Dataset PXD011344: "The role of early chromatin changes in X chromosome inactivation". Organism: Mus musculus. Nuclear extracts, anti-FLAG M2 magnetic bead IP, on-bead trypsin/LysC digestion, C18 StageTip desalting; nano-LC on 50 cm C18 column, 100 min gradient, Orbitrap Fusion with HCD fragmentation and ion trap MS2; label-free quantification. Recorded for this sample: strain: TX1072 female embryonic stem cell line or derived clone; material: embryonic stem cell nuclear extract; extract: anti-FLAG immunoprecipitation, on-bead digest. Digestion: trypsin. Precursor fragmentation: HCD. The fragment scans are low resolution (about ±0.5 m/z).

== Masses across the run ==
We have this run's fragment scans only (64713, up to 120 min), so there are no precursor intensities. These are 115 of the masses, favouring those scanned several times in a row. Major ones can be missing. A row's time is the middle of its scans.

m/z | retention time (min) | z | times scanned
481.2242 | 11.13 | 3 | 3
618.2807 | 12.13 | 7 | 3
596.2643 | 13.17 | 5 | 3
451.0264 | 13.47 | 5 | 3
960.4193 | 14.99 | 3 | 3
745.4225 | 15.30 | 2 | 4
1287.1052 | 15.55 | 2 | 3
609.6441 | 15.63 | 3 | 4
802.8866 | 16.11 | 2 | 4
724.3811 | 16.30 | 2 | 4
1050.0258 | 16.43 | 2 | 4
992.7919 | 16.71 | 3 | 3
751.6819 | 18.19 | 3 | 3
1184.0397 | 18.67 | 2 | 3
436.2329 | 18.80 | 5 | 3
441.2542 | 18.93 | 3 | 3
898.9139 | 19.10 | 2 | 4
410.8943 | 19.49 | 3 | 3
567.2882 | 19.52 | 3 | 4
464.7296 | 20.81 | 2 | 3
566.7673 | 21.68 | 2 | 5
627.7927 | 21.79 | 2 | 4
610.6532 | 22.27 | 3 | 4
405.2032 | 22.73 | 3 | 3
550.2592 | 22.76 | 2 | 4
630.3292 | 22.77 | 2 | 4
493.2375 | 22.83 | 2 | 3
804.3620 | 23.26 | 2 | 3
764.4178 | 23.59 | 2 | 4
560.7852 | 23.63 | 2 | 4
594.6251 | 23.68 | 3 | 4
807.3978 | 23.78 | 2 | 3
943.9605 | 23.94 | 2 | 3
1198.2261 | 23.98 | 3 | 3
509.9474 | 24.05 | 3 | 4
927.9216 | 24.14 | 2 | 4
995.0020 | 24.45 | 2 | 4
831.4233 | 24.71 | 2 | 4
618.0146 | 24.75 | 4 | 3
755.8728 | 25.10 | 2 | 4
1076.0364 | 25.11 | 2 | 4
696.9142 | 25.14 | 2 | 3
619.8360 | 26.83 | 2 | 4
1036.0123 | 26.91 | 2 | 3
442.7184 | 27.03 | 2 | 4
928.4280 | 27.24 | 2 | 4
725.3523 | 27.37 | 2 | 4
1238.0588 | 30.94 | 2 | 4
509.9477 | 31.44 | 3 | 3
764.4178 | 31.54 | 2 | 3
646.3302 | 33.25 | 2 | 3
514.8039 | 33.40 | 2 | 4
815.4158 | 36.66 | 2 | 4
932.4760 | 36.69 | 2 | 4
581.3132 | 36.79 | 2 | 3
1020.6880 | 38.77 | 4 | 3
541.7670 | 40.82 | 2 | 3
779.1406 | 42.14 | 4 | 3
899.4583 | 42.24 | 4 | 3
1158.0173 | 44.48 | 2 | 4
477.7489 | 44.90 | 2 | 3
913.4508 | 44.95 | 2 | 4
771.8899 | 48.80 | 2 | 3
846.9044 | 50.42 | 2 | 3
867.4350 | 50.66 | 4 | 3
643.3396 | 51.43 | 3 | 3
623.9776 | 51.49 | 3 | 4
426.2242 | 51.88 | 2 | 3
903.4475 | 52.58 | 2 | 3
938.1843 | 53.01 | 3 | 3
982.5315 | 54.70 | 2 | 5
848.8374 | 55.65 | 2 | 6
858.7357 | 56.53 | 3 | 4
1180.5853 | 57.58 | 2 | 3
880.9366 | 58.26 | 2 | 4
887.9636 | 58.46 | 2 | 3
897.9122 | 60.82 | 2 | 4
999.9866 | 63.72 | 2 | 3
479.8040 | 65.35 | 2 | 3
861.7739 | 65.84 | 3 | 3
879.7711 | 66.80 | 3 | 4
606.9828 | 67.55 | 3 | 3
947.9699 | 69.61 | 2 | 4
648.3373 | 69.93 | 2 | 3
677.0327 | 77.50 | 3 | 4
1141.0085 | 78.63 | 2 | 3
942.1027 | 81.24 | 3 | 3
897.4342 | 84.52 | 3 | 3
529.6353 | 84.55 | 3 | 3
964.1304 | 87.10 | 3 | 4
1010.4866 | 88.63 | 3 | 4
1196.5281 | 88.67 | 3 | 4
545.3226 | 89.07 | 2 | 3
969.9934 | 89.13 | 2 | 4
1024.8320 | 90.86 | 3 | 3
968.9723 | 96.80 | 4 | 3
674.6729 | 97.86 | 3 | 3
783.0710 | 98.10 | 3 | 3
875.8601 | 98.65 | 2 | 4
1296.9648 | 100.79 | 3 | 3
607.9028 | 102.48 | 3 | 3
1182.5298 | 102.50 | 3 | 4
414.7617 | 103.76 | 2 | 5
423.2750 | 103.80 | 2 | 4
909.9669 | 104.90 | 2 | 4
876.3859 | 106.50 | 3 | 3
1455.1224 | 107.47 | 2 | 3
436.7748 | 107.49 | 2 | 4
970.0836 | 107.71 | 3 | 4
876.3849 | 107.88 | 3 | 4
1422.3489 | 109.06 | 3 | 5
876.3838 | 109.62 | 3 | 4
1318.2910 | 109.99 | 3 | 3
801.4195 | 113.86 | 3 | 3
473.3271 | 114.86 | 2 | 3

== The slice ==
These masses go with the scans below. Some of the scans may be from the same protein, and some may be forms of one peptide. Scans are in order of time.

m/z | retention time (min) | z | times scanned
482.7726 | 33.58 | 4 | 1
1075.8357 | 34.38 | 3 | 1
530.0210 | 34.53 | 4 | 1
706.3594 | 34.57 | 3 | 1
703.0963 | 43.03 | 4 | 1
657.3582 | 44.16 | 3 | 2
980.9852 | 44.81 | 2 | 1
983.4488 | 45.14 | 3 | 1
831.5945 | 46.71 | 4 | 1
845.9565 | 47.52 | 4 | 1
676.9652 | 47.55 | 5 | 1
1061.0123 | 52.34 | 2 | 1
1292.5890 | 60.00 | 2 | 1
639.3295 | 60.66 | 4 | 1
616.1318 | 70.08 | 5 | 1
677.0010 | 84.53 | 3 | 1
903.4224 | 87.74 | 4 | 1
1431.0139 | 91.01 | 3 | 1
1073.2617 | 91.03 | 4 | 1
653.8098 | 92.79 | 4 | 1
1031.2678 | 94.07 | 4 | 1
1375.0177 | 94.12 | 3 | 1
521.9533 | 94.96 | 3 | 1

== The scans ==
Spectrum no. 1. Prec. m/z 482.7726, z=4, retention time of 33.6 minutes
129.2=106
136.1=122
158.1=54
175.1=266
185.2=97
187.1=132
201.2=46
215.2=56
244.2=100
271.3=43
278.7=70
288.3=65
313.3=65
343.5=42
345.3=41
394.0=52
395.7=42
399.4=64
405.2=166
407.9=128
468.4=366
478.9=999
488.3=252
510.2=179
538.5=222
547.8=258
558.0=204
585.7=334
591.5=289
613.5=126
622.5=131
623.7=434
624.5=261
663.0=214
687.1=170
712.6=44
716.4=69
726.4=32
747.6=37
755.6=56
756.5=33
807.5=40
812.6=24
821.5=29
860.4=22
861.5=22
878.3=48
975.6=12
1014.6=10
Marked peaks: none made
Top hit: not identified

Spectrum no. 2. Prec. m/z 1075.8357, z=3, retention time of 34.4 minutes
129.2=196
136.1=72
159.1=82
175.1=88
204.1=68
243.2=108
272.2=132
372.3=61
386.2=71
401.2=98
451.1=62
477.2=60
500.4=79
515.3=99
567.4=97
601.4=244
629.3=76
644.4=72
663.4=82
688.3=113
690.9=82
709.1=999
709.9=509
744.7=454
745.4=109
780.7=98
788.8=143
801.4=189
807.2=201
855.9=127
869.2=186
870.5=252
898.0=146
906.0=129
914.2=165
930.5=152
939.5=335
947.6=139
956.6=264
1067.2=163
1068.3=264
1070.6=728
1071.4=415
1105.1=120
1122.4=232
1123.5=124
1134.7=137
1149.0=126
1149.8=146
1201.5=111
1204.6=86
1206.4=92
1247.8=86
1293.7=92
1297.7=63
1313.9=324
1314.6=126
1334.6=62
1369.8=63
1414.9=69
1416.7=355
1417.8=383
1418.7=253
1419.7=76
Marked peaks: 175.1 = y1 +R; 272.2 = y2 +P; 386.2 = y3 +N; 515.3 = y4 +E; 801.4 = y7 +SAK; 567.4 = y10++ +GFQ; 1416.7 = y13 +PGE; 709.1 = y13++; 744.7 = y14++ +A; 1369.8 = y24++; 243.2 = b2 +KN; 401.2 = b4 +AS; 601.4 = b6 +SI; 688.3 = b7 +S; 1204.6 = b11; 788.8 = b14++ +EQN; 1149.0 = b21++; 1247.8 = b23-H2O++; 136.1 = immonium Y; 159.1 = immonium W; 1417.8 = y13 13C
Top hit: KNASSISQDSWEQNYAPGEGFQSAKENPR [0.99]
Protein: Partitioning defective 3 homolog (Pard3, Q99NH2)

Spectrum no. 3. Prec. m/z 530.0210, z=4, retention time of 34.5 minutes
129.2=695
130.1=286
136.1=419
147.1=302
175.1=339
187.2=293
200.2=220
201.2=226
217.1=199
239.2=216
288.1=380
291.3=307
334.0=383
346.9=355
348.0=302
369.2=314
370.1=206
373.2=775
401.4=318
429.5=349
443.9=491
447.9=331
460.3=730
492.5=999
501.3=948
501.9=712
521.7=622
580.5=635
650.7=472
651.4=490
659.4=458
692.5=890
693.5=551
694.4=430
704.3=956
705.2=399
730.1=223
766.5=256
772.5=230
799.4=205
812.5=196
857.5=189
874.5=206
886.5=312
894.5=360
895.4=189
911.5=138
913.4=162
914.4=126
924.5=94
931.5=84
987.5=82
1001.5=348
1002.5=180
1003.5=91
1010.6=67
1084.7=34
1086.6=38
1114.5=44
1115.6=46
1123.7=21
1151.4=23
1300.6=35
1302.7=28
Marked peaks: 175.1 = y1 +R; 373.2 = y3 +PT; 187.2 = y3++; 460.3 = y4 +S; 704.3 = y6 +DE; 874.5 = y8 +GL; 812.5 = y15++; 924.5 = y17++ +SH; 291.3 = b5++; 857.5 = b7 +LY; 429.5 = b7++; 1001.5 = b9 +SG; 501.3 = b9++; 1114.5 = b10 +I; 1300.6 = b12 +EG; 650.7 = b12++; 799.4 = y7-H2O; 129.2 = a1; 1086.6 = a10; 136.1 = immonium Y; 705.2 = y6 13C; 1002.5 = b9 13C
Top hit: RISHSLYSGIEGLDESPTR [0.99]
Protein: Partitioning defective 3 homolog (Pard3, Q99NH2)

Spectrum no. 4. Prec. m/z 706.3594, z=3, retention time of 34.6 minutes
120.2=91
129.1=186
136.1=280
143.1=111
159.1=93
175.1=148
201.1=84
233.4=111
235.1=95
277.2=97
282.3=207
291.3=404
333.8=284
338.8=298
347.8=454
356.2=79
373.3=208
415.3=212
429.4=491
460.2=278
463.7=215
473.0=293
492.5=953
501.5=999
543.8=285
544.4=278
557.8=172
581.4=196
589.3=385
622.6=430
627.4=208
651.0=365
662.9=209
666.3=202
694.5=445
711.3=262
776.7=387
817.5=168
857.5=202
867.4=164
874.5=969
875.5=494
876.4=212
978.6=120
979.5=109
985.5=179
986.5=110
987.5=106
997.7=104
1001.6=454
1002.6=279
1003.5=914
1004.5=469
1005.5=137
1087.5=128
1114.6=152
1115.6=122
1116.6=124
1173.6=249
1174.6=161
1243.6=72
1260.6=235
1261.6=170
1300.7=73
Same neutral mass as scan 3, in a different charge state and at about the same time. The peaks in common include scan 3's b9++, b10, b12, b12++, y1, y3, y4 and y8.
Marked peaks: 175.1 = y1 +R; 373.3 = y3 +PT; 460.2 = y4 +S; 589.3 = y5 +E; 817.5 = y7 +LD; 874.5 = y8 +G; 1003.5 = y9 +E; 1116.6 = y10 +I; 1173.6 = y11 +G; 1260.6 = y12 +S; 581.4 = b5; 291.3 = b5++; 694.5 = b6 +L; 347.8 = b6++; 857.5 = b7 +Y; 429.4 = b7++; 473.0 = b8++ +S; 1001.6 = b9 +G; 501.5 = b9++; 1114.6 = b10 +I; 557.8 = b10++; 622.6 = b11++ +E; 1300.7 = b12 +G; 651.0 = b12++; 356.2 = y3-NH3; 985.5 = y9-H2O; 492.5 = b9-H2O++; 129.1 = a1; 136.1 = immonium Y; 875.5 = y8 13C; 986.5 = y9-H2O 13C; 1002.6 = b9 13C; 1004.5 = y9 13C; 1115.6 = b10 13C; 1174.6 = y11 13C; 1261.6 = y12 13C
Top hit: RISHSLYSGIEGLDESPTR [0.99]
Protein: Partitioning defective 3 homolog (Pard3, Q99NH2)

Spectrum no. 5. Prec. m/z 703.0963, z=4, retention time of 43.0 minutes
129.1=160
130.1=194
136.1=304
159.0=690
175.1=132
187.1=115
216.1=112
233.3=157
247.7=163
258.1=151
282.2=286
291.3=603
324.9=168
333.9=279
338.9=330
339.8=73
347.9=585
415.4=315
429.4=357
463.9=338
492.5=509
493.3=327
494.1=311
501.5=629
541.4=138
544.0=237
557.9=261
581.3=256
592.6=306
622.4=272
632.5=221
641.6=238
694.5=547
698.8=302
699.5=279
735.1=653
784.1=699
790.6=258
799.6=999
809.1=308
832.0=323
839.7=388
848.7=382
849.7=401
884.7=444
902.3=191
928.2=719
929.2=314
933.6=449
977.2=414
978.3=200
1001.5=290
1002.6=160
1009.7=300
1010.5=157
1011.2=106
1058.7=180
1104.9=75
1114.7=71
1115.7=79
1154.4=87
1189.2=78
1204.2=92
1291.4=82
Relative to scan 4, the neutral mass is about 692.30 Da heavier. Recurring here: scan 4's b6++, b7++, b9, b9++, b10, b10++, b11++ and y1.
Marked peaks: 175.1 = y1 +R; 784.1 = y14++; 848.7 = y15++ +E; 933.6 = y17++ +GI; 977.2 = y18++ +S; 1058.7 = y19++ +Y; 247.7 = b4++; 581.3 = b5 +S; 291.3 = b5++; 694.5 = b6 +L; 347.9 = b6++; 429.4 = b7++ +Y; 1001.5 = b9 +SG; 501.5 = b9++; 1114.7 = b10 +I; 557.9 = b10++; 622.4 = b11++ +E; 735.1 = y14-H3PO4++; 799.6 = y15-H3PO4++; 884.7 = y17-H3PO4++; 928.2 = y18-H3PO4++; 1009.7 = y19-H3PO4++; 129.1 = a1; 136.1 = immonium Y; 1002.6 = b9 13C
Top hit: RISHSLYSGIEGLDES[+79.9663]PTRNAALSR [0.85]; or RISHSLYSGIEGLDESPTRNAALS[+79.9663]R [0.05]
Protein: Partitioning defective 3 homolog (Pard3, Q99NH2)

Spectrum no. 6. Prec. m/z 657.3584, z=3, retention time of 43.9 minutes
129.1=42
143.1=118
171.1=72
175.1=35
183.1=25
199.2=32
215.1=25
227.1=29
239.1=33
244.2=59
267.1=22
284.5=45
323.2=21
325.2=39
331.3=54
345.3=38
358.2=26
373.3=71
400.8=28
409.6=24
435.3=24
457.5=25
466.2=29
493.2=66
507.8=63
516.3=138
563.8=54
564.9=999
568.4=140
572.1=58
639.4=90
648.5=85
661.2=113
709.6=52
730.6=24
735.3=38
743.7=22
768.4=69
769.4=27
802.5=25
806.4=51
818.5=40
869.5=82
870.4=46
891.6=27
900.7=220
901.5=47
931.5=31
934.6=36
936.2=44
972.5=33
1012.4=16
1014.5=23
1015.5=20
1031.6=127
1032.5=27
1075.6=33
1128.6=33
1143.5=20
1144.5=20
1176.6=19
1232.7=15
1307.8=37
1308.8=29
Marked peaks: none made
Top hit: unknown

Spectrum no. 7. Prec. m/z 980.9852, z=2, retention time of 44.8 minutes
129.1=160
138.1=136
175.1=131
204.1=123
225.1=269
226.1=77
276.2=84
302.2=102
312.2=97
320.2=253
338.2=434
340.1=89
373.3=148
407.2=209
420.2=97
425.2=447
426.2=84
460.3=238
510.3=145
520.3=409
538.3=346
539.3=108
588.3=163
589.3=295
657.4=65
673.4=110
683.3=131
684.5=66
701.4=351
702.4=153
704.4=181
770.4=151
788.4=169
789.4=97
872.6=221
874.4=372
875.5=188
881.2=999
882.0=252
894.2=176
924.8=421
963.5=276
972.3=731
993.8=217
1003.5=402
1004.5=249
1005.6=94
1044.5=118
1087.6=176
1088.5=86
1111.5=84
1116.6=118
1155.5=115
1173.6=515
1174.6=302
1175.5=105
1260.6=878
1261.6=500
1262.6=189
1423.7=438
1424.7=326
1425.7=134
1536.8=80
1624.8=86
Relative to scan 3, the neutral mass is about 156.10 Da lighter. Recurring here: scan 3's y1, y3, y4, y6, y8 and y17++. Shifted by that mass: that scan's b7 to 701.4 (b6 here).
Marked peaks: 175.1 = y1 +R; 276.2 = y2 +T; 373.3 = y3 +P; 460.3 = y4 +S; 589.3 = y5 +E; 704.4 = y6 +D; 874.4 = y8 +GL; 1003.5 = y9 +E; 1116.6 = y10 +I; 1173.6 = y11 +G; 1260.6 = y12 +S; 1423.7 = y13 +Y; 1536.8 = y14 +L; 881.2 = y16++ +HS; 924.8 = y17++ +S; 338.2 = b3 +ISH; 425.2 = b4 +S; 538.3 = b5 +L; 701.4 = b6 +Y; 788.4 = b7 +S; 1087.6 = b10 +GIE; 894.2 = b17++; 1155.5 = y11-H2O; 320.2 = b3-H2O; 407.2 = b4-H2O; 520.3 = b5-H2O; 683.3 = b6-H2O; 770.4 = b7-H2O; 510.3 = a5; 673.4 = a6; 972.3 = precursor-H2O++; 426.2 = b4 13C; 539.3 = b5 13C; 684.5 = b6-H2O 13C; 702.4 = b6 13C; 789.4 = b7 13C; 875.5 = y8 13C; 1004.5 = y9 13C; 1088.5 = b10 13C; 1174.6 = y11 13C; 1261.6 = y12 13C; 1424.7 = y13 13C
Top hit: ISHSLYSGIEGLDESPTR [0.99]
Protein: Partitioning defective 3 homolog (Pard3, Q99NH2)

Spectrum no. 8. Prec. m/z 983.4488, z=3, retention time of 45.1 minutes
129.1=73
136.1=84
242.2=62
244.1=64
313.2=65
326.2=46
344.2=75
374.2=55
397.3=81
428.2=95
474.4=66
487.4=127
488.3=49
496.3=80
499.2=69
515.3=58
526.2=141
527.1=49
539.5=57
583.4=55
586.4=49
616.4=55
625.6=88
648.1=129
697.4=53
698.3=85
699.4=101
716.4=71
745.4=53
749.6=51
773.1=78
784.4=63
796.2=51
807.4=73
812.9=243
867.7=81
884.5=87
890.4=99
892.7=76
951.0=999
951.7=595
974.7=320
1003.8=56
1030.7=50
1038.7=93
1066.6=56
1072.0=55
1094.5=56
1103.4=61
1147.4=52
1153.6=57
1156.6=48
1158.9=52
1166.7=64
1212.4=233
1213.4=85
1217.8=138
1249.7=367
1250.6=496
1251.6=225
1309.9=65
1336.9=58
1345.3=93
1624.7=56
Marked peaks: 487.4 = y4; 244.1 = y4++; 616.4 = y5 +E; 745.4 = y6 +E; 1066.6 = y9 +FSS; 648.1 = y11++ +NN; 1212.4 = y23++; 526.2 = b4; 807.4 = b7 +PAL; 583.4 = b11++; 313.2 = b3-H3PO4; 428.2 = b4-H3PO4; 890.4 = b8-H2O; 1147.4 = b11-H2O; 1249.7 = b12-NH3; 951.0 = precursor-H3PO4+++; 488.3 = y4 13C; 527.1 = b4 13C
Top hit: RS[+79.9663]SDPALTGLSTSVSDNNFSSEEPSRK [0.50]; or RSS[+79.9663]DPALTGLSTSVSDNNFSSEEPSRK [0.40]
Protein: Partitioning defective 3 homolog (Pard3, Q99NH2)

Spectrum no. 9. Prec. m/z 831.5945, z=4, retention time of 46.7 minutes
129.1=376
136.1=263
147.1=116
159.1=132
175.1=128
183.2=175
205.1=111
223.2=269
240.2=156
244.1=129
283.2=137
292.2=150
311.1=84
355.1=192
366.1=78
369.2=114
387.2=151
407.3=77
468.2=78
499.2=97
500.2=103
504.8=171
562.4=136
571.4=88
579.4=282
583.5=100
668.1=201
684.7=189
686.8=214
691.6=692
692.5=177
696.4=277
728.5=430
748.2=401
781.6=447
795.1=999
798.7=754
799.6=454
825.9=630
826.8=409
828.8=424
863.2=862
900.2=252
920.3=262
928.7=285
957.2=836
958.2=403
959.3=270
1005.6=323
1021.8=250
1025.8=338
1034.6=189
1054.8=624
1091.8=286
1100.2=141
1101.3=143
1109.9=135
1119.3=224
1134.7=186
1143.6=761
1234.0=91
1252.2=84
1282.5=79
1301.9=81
Marked peaks: 175.1 = y1 +R; 562.4 = y5; 504.8 = y9++; 691.6 = y12++ +EED; 748.2 = y13++ +L; 798.7 = y14++ +T; 863.2 = y15++ +E; 928.7 = y16++ +M; 957.2 = y17++ +G; 1021.8 = y18++ +E; 366.1 = b3 +SYD; 223.2 = a2; 136.1 = immonium Y
Top hit: SYDKPMVDDDDEGMETLEEDTEESSRSGR as its M+1 isotope [0.99]
Protein: Partitioning defective 3 homolog (Pard3, Q99NH2)

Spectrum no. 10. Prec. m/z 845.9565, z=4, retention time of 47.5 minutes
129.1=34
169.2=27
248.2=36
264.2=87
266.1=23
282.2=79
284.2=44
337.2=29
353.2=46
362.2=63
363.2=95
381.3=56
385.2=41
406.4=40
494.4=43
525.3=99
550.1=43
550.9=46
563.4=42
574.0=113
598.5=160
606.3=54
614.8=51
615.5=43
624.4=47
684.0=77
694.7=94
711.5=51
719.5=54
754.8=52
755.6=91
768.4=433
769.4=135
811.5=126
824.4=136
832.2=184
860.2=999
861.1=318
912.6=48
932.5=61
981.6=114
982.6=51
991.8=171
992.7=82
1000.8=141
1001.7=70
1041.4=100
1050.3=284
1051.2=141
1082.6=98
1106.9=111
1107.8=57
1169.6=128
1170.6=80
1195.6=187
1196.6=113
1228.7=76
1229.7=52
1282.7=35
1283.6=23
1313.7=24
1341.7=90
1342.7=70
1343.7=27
Marked peaks: 248.2 = y2 +TK; 362.2 = y3 +N; 525.3 = y4 +Y; 624.4 = y5 +V; 711.5 = y6 +S; 768.4 = y7 +G; 981.6 = y9 +NV; 1082.6 = y10 +T; 1169.6 = y11 +S; 1282.7 = y12 +L; 832.2 = y16++; 684.0 = b14++; 824.4 = b17++ +PAL; 860.2 = b18++ +A; 574.0 = b18+++; 1000.8 = b21++ +PPS; 1050.3 = b22++ +V; 1106.9 = b23++ +L; 129.1 = y1-H2O; 991.8 = b21-H2O++; 1041.4 = b22-H2O++; 769.4 = y7 13C; 982.6 = y9 13C; 1170.6 = y11 13C; 1283.6 = y12 13C
Top hit: LPHSAHASTKPPAAPALAPPSVLSTNVGSVYNTK [0.99]
Protein: Partitioning defective 3 homolog (Pard3, Q99NH2)

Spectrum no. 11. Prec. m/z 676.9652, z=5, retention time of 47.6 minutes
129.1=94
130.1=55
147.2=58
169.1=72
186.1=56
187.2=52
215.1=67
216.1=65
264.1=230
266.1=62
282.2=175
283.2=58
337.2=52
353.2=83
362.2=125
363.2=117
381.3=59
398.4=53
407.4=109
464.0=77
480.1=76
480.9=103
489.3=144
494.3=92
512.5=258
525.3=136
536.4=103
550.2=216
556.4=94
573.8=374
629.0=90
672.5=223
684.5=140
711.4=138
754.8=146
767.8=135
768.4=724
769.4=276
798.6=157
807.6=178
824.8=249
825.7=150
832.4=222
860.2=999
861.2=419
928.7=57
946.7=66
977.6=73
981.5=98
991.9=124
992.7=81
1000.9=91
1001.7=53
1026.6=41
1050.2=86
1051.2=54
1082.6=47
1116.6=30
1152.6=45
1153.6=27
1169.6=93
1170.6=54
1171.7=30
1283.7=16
Same neutral mass as scan 10, at another charge and at about the same time. Recurring here: that scan's b22++, y3, y4, y6, y7, y9, y10 and y11.
Marked peaks: 147.2 = y1 +K; 362.2 = y3 +NT; 525.3 = y4 +Y; 711.4 = y6 +SV; 768.4 = y7 +G; 981.5 = y9 +NV; 1082.6 = y10 +T; 1169.6 = y11 +S; 824.8 = b17++; 550.2 = b17+++; 860.2 = b18++ +A; 573.8 = b18+++; 1000.9 = b21++ +PPS; 1050.2 = b22++ +V; 129.1 = y1-H2O; 1152.6 = y11-NH3; 769.4 = y7 13C; 1153.6 = y11-NH3 13C; 1170.6 = y11 13C
Top hit: LPHSAHASTKPPAAPALAPPSVLSTNVGSVYNTK [0.90]
Protein: Partitioning defective 3 homolog (Pard3, Q99NH2)

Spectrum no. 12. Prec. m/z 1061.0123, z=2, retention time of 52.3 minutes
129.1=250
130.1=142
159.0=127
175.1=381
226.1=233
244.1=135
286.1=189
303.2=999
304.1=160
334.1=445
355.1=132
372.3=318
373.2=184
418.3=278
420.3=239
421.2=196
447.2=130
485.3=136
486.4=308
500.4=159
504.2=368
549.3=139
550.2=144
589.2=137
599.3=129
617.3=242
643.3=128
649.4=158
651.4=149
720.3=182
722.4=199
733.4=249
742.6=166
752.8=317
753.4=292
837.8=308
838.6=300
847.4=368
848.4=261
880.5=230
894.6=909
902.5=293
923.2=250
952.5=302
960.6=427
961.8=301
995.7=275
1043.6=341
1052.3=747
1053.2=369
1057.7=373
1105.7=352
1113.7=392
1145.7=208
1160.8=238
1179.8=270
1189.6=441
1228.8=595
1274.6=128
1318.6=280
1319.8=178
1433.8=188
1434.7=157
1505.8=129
Marked peaks: 175.1 = y1 +R; 303.2 = y2 +Q; 418.3 = y3 +D; 733.4 = y6 +TVD; 847.4 = y7 +N; 960.6 = y8 +L; 1189.6 = y10 +TK; 1318.6 = y11 +E; 1433.8 = y12 +D; 752.8 = y13++ +A; 837.8 = y15++ +GI; 894.6 = y16++ +L; 334.1 = b3 +SMD; 447.2 = b4 +L; 504.2 = b5 +G; 617.3 = b6 +I; 1274.6 = b12; 286.1 = y2-NH3; 599.3 = b6-H2O; 1052.3 = precursor-H2O++; 1319.8 = y11 13C; 1434.7 = y12 13C
Top hit: SMDLGIADETKLNTVDDQR [0.99]
Protein: a variant or close relative of Partitioning defective 3 homolog (Pard3, Q99NH2)

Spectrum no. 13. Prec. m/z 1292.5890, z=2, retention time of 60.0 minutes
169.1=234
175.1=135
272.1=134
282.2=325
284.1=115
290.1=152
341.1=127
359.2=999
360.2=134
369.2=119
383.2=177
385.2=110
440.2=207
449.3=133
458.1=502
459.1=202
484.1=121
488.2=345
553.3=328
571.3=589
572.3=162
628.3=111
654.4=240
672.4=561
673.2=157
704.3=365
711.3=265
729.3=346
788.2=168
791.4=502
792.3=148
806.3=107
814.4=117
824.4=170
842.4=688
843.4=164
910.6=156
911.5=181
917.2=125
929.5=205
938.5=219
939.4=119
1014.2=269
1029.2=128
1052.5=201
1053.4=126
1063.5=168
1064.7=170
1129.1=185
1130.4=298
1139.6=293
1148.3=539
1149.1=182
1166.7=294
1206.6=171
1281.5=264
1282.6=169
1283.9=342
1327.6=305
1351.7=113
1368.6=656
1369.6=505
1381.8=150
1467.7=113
Marked peaks: 359.2 = y3 +PSR; 488.2 = y4 +E; 704.3 = y6 +SE; 791.4 = y7 +S; 938.5 = y8 +F; 1052.5 = y9 +N; 1166.7 = y10 +N; 1281.5 = y11 +D; 1368.6 = y12 +S; 1467.7 = y13 +V; 1148.3 = y22++; 290.1 = b3 +SSD; 458.1 = b5 +PA; 571.3 = b6 +L; 672.4 = b7 +T; 729.3 = b8 +G; 842.4 = b9 +L; 929.5 = b10 +S; 341.1 = y3-H2O; 272.1 = b3-H2O; 369.2 = b4-H2O; 440.2 = b5-H2O; 553.3 = b6-H2O; 654.4 = b7-H2O; 711.3 = b8-H2O; 824.4 = b9-H2O; 911.5 = b10-H2O; 814.4 = a9; 175.1 = y1 or b2; 1283.9 = precursor-H2O++; 360.2 = y3 13C; 459.1 = b5 13C; 572.3 = b6 13C; 673.2 = b7 13C; 792.3 = y7 13C; 843.4 = b9 13C; 939.4 = y8 13C; 1053.4 = y9 13C; 1282.6 = y11 13C; 1369.6 = y12 13C
Top hit: SSDPALTGLSTSVSDNNFSSEEPSR [0.99]
Protein: Partitioning defective 3 homolog (Pard3, Q99NH2)

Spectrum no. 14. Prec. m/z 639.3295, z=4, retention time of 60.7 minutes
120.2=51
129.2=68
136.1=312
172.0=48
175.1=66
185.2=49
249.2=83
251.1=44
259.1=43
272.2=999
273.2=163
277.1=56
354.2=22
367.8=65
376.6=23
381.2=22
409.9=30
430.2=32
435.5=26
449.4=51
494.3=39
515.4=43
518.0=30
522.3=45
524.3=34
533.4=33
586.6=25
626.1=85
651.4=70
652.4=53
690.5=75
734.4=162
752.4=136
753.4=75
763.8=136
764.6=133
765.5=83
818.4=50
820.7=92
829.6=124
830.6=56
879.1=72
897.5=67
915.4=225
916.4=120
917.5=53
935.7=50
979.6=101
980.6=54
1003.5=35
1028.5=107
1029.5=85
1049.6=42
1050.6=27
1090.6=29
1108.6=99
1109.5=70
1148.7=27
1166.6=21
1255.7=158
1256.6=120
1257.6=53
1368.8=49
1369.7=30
Marked peaks: 175.1 = y1 +R; 272.2 = y2 +P; 515.4 = y4 +KD; 765.5 = y6 +LH; 518.0 = y9++ +GLV; 626.1 = y11++ +SE; 690.5 = y12++ +E; 763.8 = y13++ +F; 820.7 = y14++ +L; 251.1 = b2 +HI; 522.3 = b5 +GVD; 651.4 = b6 +E; 752.4 = b7 +T; 915.4 = b8 +Y; 1028.5 = b9 +L; 734.4 = b7-H2O; 897.5 = b8-H2O; 494.3 = a5; 120.2 = immonium F; 136.1 = immonium Y; 753.4 = b7 13C; 916.4 = b8 13C; 1029.5 = b9 13C
Top hit: HIGVDETYLFESEGLVLHKDPR [0.99]
Protein: GAS2-like protein 3 (Gas2l3, Q3UWW6)

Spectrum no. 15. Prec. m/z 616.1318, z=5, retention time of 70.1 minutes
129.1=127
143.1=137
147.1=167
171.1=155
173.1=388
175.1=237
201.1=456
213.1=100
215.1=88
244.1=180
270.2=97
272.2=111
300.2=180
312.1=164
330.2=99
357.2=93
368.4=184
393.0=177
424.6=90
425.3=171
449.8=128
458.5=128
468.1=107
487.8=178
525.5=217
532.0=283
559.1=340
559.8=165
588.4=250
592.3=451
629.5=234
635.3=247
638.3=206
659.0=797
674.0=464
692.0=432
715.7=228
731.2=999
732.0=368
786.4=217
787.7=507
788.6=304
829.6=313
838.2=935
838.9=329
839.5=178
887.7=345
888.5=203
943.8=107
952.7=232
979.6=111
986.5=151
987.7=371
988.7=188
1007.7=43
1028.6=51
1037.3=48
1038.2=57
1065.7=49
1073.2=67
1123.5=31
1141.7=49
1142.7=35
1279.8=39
Marked peaks: 272.2 = y2 +PR; 525.5 = y4 +PR; 532.0 = y8++; 674.0 = y11++ +GNI; 731.2 = y12++ +N; 787.7 = y13++ +L; 838.2 = y14++ +T; 559.1 = y14+++; 887.7 = y15++ +V; 592.3 = y15+++; 635.3 = y16+++ +E; 987.7 = y17++ +A; 659.0 = y17+++; 1037.3 = y18++ +V; 692.0 = y18+++; 715.7 = y19+++ +A; 1123.5 = y20++ +T; 829.6 = y22+++ +LQ; 244.1 = b3-H2O; 357.2 = b4-H2O; 986.5 = b10-H2O; 147.1 = a2; 175.1 = y1 or b2
Top hit: SSSLESLQTAVAEVTLNGNIPFHRPRPR [0.99]
Protein: Partitioning defective 3 homolog (Pard3, Q99NH2)

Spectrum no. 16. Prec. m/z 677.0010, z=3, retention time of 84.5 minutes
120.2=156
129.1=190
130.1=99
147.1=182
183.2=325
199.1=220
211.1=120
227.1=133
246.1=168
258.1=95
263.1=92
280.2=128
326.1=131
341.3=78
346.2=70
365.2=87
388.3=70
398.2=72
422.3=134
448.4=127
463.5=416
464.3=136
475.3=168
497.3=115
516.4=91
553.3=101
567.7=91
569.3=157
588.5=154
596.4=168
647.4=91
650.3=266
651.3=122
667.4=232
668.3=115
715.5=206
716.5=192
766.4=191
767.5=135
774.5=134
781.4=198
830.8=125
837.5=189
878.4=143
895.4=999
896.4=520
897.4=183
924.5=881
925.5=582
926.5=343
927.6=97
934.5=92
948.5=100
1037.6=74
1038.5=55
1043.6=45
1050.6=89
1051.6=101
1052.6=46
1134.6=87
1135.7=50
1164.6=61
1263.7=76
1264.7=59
Marked peaks: 147.1 = y1 +K; 422.3 = y3 +FQ; 553.3 = y4 +M; 667.4 = y5 +N; 766.4 = y6 +V; 837.5 = y7 +A; 924.5 = y8 +S; 1037.6 = y9 +L; 1134.6 = y10 +P; 567.7 = y10++; 199.1 = b2 +TP; 650.3 = b6; 781.4 = b7 +M; 895.4 = b8 +N; 448.4 = b8++; 1263.7 = b12; 129.1 = y1-H2O; 258.1 = y2-NH3; 1164.6 = a11; 878.4 = b8-NH3 or b16++; 120.2 = immonium F; 651.3 = b6 13C; 668.3 = y5 13C; 896.4 = b8 13C; 925.5 = y8 13C; 1038.5 = y9 13C; 1135.7 = y10 13C; 1264.7 = b12 13C
Top hit: TPQPPEMNPLSAVNMFQK [0.99]
Protein: a variant or close relative of GAS2-like protein 3 (Gas2l3, Q3UWW6)

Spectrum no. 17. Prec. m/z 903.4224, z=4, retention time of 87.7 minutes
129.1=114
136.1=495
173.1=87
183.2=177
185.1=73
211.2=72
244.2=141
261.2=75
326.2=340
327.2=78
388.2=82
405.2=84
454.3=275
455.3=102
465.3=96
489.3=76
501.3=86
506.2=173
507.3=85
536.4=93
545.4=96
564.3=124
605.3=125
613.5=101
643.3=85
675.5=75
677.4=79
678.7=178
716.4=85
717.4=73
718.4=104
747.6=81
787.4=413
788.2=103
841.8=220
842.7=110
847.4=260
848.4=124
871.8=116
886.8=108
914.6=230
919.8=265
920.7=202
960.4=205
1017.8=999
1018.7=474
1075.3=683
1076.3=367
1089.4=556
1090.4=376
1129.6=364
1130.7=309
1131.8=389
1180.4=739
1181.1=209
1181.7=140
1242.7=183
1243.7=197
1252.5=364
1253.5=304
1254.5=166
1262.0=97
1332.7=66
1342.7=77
Marked peaks: none made
Top hit: no reliable match

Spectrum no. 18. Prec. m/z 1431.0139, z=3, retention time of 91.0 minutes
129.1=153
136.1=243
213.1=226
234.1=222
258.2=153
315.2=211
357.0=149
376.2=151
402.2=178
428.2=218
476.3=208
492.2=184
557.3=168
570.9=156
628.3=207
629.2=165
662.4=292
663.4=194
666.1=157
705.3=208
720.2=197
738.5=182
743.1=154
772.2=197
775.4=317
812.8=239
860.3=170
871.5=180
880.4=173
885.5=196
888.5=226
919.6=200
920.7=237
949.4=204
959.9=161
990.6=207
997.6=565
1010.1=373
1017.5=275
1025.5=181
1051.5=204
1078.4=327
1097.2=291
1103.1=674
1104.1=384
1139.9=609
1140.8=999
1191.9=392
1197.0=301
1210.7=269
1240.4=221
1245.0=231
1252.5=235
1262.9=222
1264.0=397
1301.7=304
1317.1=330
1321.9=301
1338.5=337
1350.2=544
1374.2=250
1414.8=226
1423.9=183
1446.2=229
Marked peaks: 234.1 = y2 +SK; 476.3 = y4 +LE; 738.5 = y6 +FD; 1078.4 = y9 +LQV; 1321.9 = y11 +QD; 1103.1 = y19++; 1210.7 = y21++ +SK; 1446.2 = y26++; 1301.7 = y35+++; 720.2 = b6; 129.1 = y1-H2O; 1140.8 = b21-H2O++
Top hit: FLQDTDMEQGFSGGFPISKPDGISEREQDLQVFDLESK as its M+1 isotope [0.60]; or none of these [0.40]
Protein: Zinc finger protein 655 (Znf655, Q9CZP3), if the peptide is right

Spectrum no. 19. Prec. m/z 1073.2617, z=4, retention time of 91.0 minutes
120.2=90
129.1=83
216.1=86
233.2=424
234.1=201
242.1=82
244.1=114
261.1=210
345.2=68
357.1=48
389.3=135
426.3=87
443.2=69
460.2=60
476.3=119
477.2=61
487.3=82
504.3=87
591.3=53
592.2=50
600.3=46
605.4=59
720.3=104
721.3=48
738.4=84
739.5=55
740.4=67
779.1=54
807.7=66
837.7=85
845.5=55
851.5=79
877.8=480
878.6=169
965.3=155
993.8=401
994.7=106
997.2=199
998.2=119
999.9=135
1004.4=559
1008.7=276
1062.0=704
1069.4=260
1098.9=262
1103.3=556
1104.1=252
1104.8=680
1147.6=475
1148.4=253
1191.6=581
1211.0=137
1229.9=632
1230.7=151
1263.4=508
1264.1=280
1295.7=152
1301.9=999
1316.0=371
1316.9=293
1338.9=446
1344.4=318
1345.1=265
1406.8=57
Marked peaks: 476.3 = y4; 591.3 = y5 +D; 738.4 = y6 +F; 965.3 = y8 +QV; 997.2 = y17++; 1103.3 = y19++ +PD; 1211.0 = y21++ +SK; 807.7 = y21+++; 845.5 = y22+++ +I; 1316.0 = y23++ +P; 877.8 = y23+++; 993.8 = y27+++; 1062.0 = y29+++ +GF; 1263.4 = y34+++; 1344.4 = y36+++ +QD; 261.1 = b2 +FL; 389.3 = b3 +Q; 504.3 = b4 +D; 605.4 = b5 +T; 720.3 = b6 +D; 851.5 = b7 +M; 426.3 = b7++; 129.1 = y1-H2O; 216.1 = y2-H2O; 345.2 = y3-H2O; 487.3 = b4-NH3; 233.2 = a2; 1147.6 = y31+++ or b10-H2O; 120.2 = immonium F
Top hit: FLQDTDMEQGFSGGFPISKPDGISEREQDLQVFDLESK [0.99]
Protein: Zinc finger protein 655 (Znf655, Q9CZP3)

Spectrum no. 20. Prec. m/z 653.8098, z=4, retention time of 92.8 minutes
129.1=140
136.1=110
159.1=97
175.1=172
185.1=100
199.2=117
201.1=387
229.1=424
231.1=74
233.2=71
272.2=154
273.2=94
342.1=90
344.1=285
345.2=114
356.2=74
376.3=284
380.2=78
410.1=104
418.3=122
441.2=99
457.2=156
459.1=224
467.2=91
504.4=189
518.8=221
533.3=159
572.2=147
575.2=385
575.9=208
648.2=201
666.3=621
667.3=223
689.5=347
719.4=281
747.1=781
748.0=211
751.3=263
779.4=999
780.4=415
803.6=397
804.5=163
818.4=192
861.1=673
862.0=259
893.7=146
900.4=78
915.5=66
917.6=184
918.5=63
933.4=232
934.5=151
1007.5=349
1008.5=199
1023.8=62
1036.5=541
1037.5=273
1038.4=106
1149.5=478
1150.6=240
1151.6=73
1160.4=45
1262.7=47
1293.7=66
Marked peaks: 175.1 = y1 +R; 418.3 = y3 +KD; 533.3 = y4 +D; 648.2 = y5 +D; 719.4 = y6 +A; 818.4 = y7 +V; 933.4 = y8 +D; 467.2 = y8++; 1036.5 = y9 +C; 518.8 = y9++; 1149.5 = y10 +L; 575.2 = y10++; 1262.7 = y11 +I; 689.5 = y12++ +D; 747.1 = y13++ +D; 803.6 = y14++ +L; 861.1 = y15++ +D; 917.6 = y16++ +L; 380.2 = b3 +LEH; 666.3 = b7; 779.4 = b8 +I; 1007.5 = b10 +LD; 504.4 = b10++; 272.2 = y2-H2O; 915.5 = y8-H2O; 751.3 = a8; 667.3 = b7 13C; 780.4 = b8 13C; 934.5 = y8 13C; 1008.5 = b10 13C; 1037.5 = y9 13C; 1150.6 = y10 13C
Top hit: LEHGDGGILDLDDILCDVADDKDR [0.99]
Protein: Partitioning defective 3 homolog (Pard3, Q99NH2)

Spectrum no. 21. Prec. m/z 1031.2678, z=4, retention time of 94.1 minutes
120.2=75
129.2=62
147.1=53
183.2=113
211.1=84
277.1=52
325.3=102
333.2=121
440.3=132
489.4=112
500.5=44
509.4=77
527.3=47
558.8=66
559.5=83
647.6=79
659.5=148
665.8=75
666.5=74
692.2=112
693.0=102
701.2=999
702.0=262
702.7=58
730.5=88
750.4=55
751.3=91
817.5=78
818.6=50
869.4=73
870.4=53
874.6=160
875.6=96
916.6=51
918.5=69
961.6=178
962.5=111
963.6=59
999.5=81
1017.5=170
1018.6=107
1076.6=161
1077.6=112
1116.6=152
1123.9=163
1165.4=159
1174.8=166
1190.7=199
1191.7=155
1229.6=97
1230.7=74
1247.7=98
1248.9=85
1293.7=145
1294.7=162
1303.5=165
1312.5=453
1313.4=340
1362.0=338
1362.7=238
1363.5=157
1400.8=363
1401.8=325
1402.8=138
Marked peaks: 147.1 = y1 +K; 333.2 = y3 +SV; 489.4 = y5 +GV; 659.5 = y7 +GL; 730.5 = y8 +A; 817.5 = y9 +S; 874.6 = y10 +G; 961.6 = y11 +S; 1076.6 = y12 +D; 1190.7 = y13 +N; 1400.8 = y15 +PL; 701.2 = y15++; 750.4 = y16++ +V; 918.5 = b8; 1017.5 = b9 +V; 509.4 = b9++; 1116.6 = b10 +V; 558.8 = b10++; 1229.6 = b11 +L; 665.8 = b12++ +T; 1123.9 = b20++; 1247.7 = b22++ +TF; 1312.5 = b23++ +E; 1362.0 = b24++ +V; 129.2 = y1-H2O; 999.5 = b9-H2O; 120.2 = immonium F; 818.6 = y9 13C; 875.6 = y10 13C; 962.5 = y11 13C; 1018.6 = b9 13C; 1077.6 = y12 13C; 1191.7 = y13 13C; 1230.7 = b11 13C; 1401.8 = y15 13C
Top hit: ETKAEDEDVVLTPDGTREFLTFEVPLNDSGSAGLGVSVK [0.99]
Protein: Partitioning defective 3 homolog (Pard3, Q99NH2)

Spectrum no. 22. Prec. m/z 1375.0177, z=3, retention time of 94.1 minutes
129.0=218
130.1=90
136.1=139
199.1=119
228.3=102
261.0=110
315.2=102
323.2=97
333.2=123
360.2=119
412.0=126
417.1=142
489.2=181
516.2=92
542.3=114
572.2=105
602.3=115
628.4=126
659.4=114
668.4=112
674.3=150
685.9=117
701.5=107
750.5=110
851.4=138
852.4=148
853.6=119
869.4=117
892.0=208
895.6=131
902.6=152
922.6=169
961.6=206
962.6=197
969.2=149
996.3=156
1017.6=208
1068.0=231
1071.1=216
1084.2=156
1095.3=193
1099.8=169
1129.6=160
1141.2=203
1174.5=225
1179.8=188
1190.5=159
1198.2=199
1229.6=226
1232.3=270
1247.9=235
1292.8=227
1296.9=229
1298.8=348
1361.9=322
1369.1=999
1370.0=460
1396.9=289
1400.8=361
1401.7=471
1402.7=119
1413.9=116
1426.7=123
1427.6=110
Marked peaks: 333.2 = y3 +SVK; 489.2 = y5 +GV; 602.3 = y6 +L; 659.4 = y7 +G; 961.6 = y11; 1400.8 = y15; 750.5 = y16++ +V; 1396.9 = y27++; 674.3 = b6; 1229.6 = b11; 851.4 = b16++; 1247.9 = b22++; 1361.9 = b24++ +EV; 228.3 = y2-H2O; 315.2 = y3-H2O; 542.3 = b5-NH3; 1174.5 = b33+++ or b21++; 1369.1 = precursor-H2O+++
Top hit: ETKAEDEDVVLTPDGTREFLTFEVPLNDSGSAGLGVSVK as its M+1 isotope [0.70]; or ETKAEDEDVVLTPDGTR[+0.9840]EFLTFEVPLNDSGSAGLGVSVK [0.10]; or none of these [0.20]
Protein: Partitioning defective 3 homolog (Pard3, Q99NH2), if the peptide is right

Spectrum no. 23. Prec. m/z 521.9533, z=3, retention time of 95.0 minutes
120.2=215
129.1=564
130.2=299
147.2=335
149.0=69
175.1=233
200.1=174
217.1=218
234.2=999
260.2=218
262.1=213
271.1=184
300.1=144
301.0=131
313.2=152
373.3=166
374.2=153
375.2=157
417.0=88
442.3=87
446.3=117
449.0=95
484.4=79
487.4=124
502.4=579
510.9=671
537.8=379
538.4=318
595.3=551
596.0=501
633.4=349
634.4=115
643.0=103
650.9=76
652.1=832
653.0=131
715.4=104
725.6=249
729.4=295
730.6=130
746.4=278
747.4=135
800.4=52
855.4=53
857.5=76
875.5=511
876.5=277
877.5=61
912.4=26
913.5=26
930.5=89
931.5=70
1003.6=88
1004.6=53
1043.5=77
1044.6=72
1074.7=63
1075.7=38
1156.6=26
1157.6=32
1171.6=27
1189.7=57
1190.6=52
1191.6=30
Marked peaks: 147.2 = y1 +K; 260.2 = y2 +L; 373.3 = y3 +L; 633.4 = y5 +ME; 746.4 = y6 +L; 875.5 = y7 +E; 1003.6 = y8 +K; 1074.7 = y9 +A; 537.8 = y9++; 1189.7 = y10 +D; 595.3 = y10++; 652.1 = y11++ +L; 725.6 = y12++ +F; 262.1 = b2 +NF; 375.2 = b3 +L; 1191.6 = b10; 129.1 = y1-H2O; 484.4 = y4-H2O; 857.5 = y7-H2O; 1171.6 = y10-H2O; 643.0 = y11-H2O++; 800.4 = b7-H2O; 913.5 = b8-H2O; 234.2 = a2; 502.4 = y4 or y8++; 120.2 = immonium F; 634.4 = y5 13C; 747.4 = y6 13C; 876.5 = y7 13C; 1004.6 = y8 13C; 1075.7 = y9 13C; 1190.6 = y10 13C
Top hit: NFLDAKELMELLK [0.99]
Protein: Lymphocyte-specific helicase (Hells, Q60848)

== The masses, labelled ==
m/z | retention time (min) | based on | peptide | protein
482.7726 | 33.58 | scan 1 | unknown | -
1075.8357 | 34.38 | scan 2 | KNASSISQDSWEQNYAPGEGFQSAKENPR | Pard3
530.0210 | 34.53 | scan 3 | RISHSLYSGIEGLDESPTR | Pard3
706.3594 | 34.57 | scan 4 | RISHSLYSGIEGLDESPTR | Pard3
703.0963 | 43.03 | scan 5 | RISHSLYSGIEGLDES[+79.9663]PTRNAALSR (site uncertain) | Pard3
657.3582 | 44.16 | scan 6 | unknown | -
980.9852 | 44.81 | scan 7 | ISHSLYSGIEGLDESPTR | Pard3
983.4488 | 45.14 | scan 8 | RS[+79.9663]SDPALTGLSTSVSDNNFSSEEPSRK (site uncertain) | Pard3
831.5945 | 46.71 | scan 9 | SYDKPMVDDDDEGMETLEEDTEESSRSGR as its M+1 isotope | Pard3
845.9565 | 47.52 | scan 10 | LPHSAHASTKPPAAPALAPPSVLSTNVGSVYNTK | Pard3
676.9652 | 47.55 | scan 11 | LPHSAHASTKPPAAPALAPPSVLSTNVGSVYNTK | Pard3
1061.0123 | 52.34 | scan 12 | SMDLGIADETKLNTVDDQR | a variant or close relative of Pard3
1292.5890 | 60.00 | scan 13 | SSDPALTGLSTSVSDNNFSSEEPSR | Pard3
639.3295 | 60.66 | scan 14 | HIGVDETYLFESEGLVLHKDPR | Gas2l3
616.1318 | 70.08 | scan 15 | SSSLESLQTAVAEVTLNGNIPFHRPRPR | Pard3
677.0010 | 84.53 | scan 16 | TPQPPEMNPLSAVNMFQK | a variant or close relative of Gas2l3
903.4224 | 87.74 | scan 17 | unknown | -
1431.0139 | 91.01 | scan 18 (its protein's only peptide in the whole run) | FLQDTDMEQGFSGGFPISKPDGISEREQDLQVFDLESK as its M+1 isotope (uncertain) | Znf655, if the peptide is right (rests on one peptide)
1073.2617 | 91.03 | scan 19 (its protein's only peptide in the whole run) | FLQDTDMEQGFSGGFPISKPDGISEREQDLQVFDLESK | Znf655 (rests on one peptide)
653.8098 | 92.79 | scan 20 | LEHGDGGILDLDDILCDVADDKDR | Pard3
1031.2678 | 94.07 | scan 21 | ETKAEDEDVVLTPDGTREFLTFEVPLNDSGSAGLGVSVK | Pard3
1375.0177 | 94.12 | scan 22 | ETKAEDEDVVLTPDGTREFLTFEVPLNDSGSAGLGVSVK as its M+1 isotope (uncertain) | Pard3, if the peptide is right
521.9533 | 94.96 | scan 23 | NFLDAKELMELLK | Hells

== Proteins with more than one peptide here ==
- Scans 2, 3, 4, 5, 7, 8, 9, 10, 11, 12, 13, 15, 20 and 21: 12 peptides of Partitioning defective 3 homolog (Pard3, Q99NH2) or of its close relatives. Scan 22 may belong here too.
- Scans 14 and 16: 2 peptides of GAS2-like protein 3 (Gas2l3, Q3UWW6) or of its close relatives.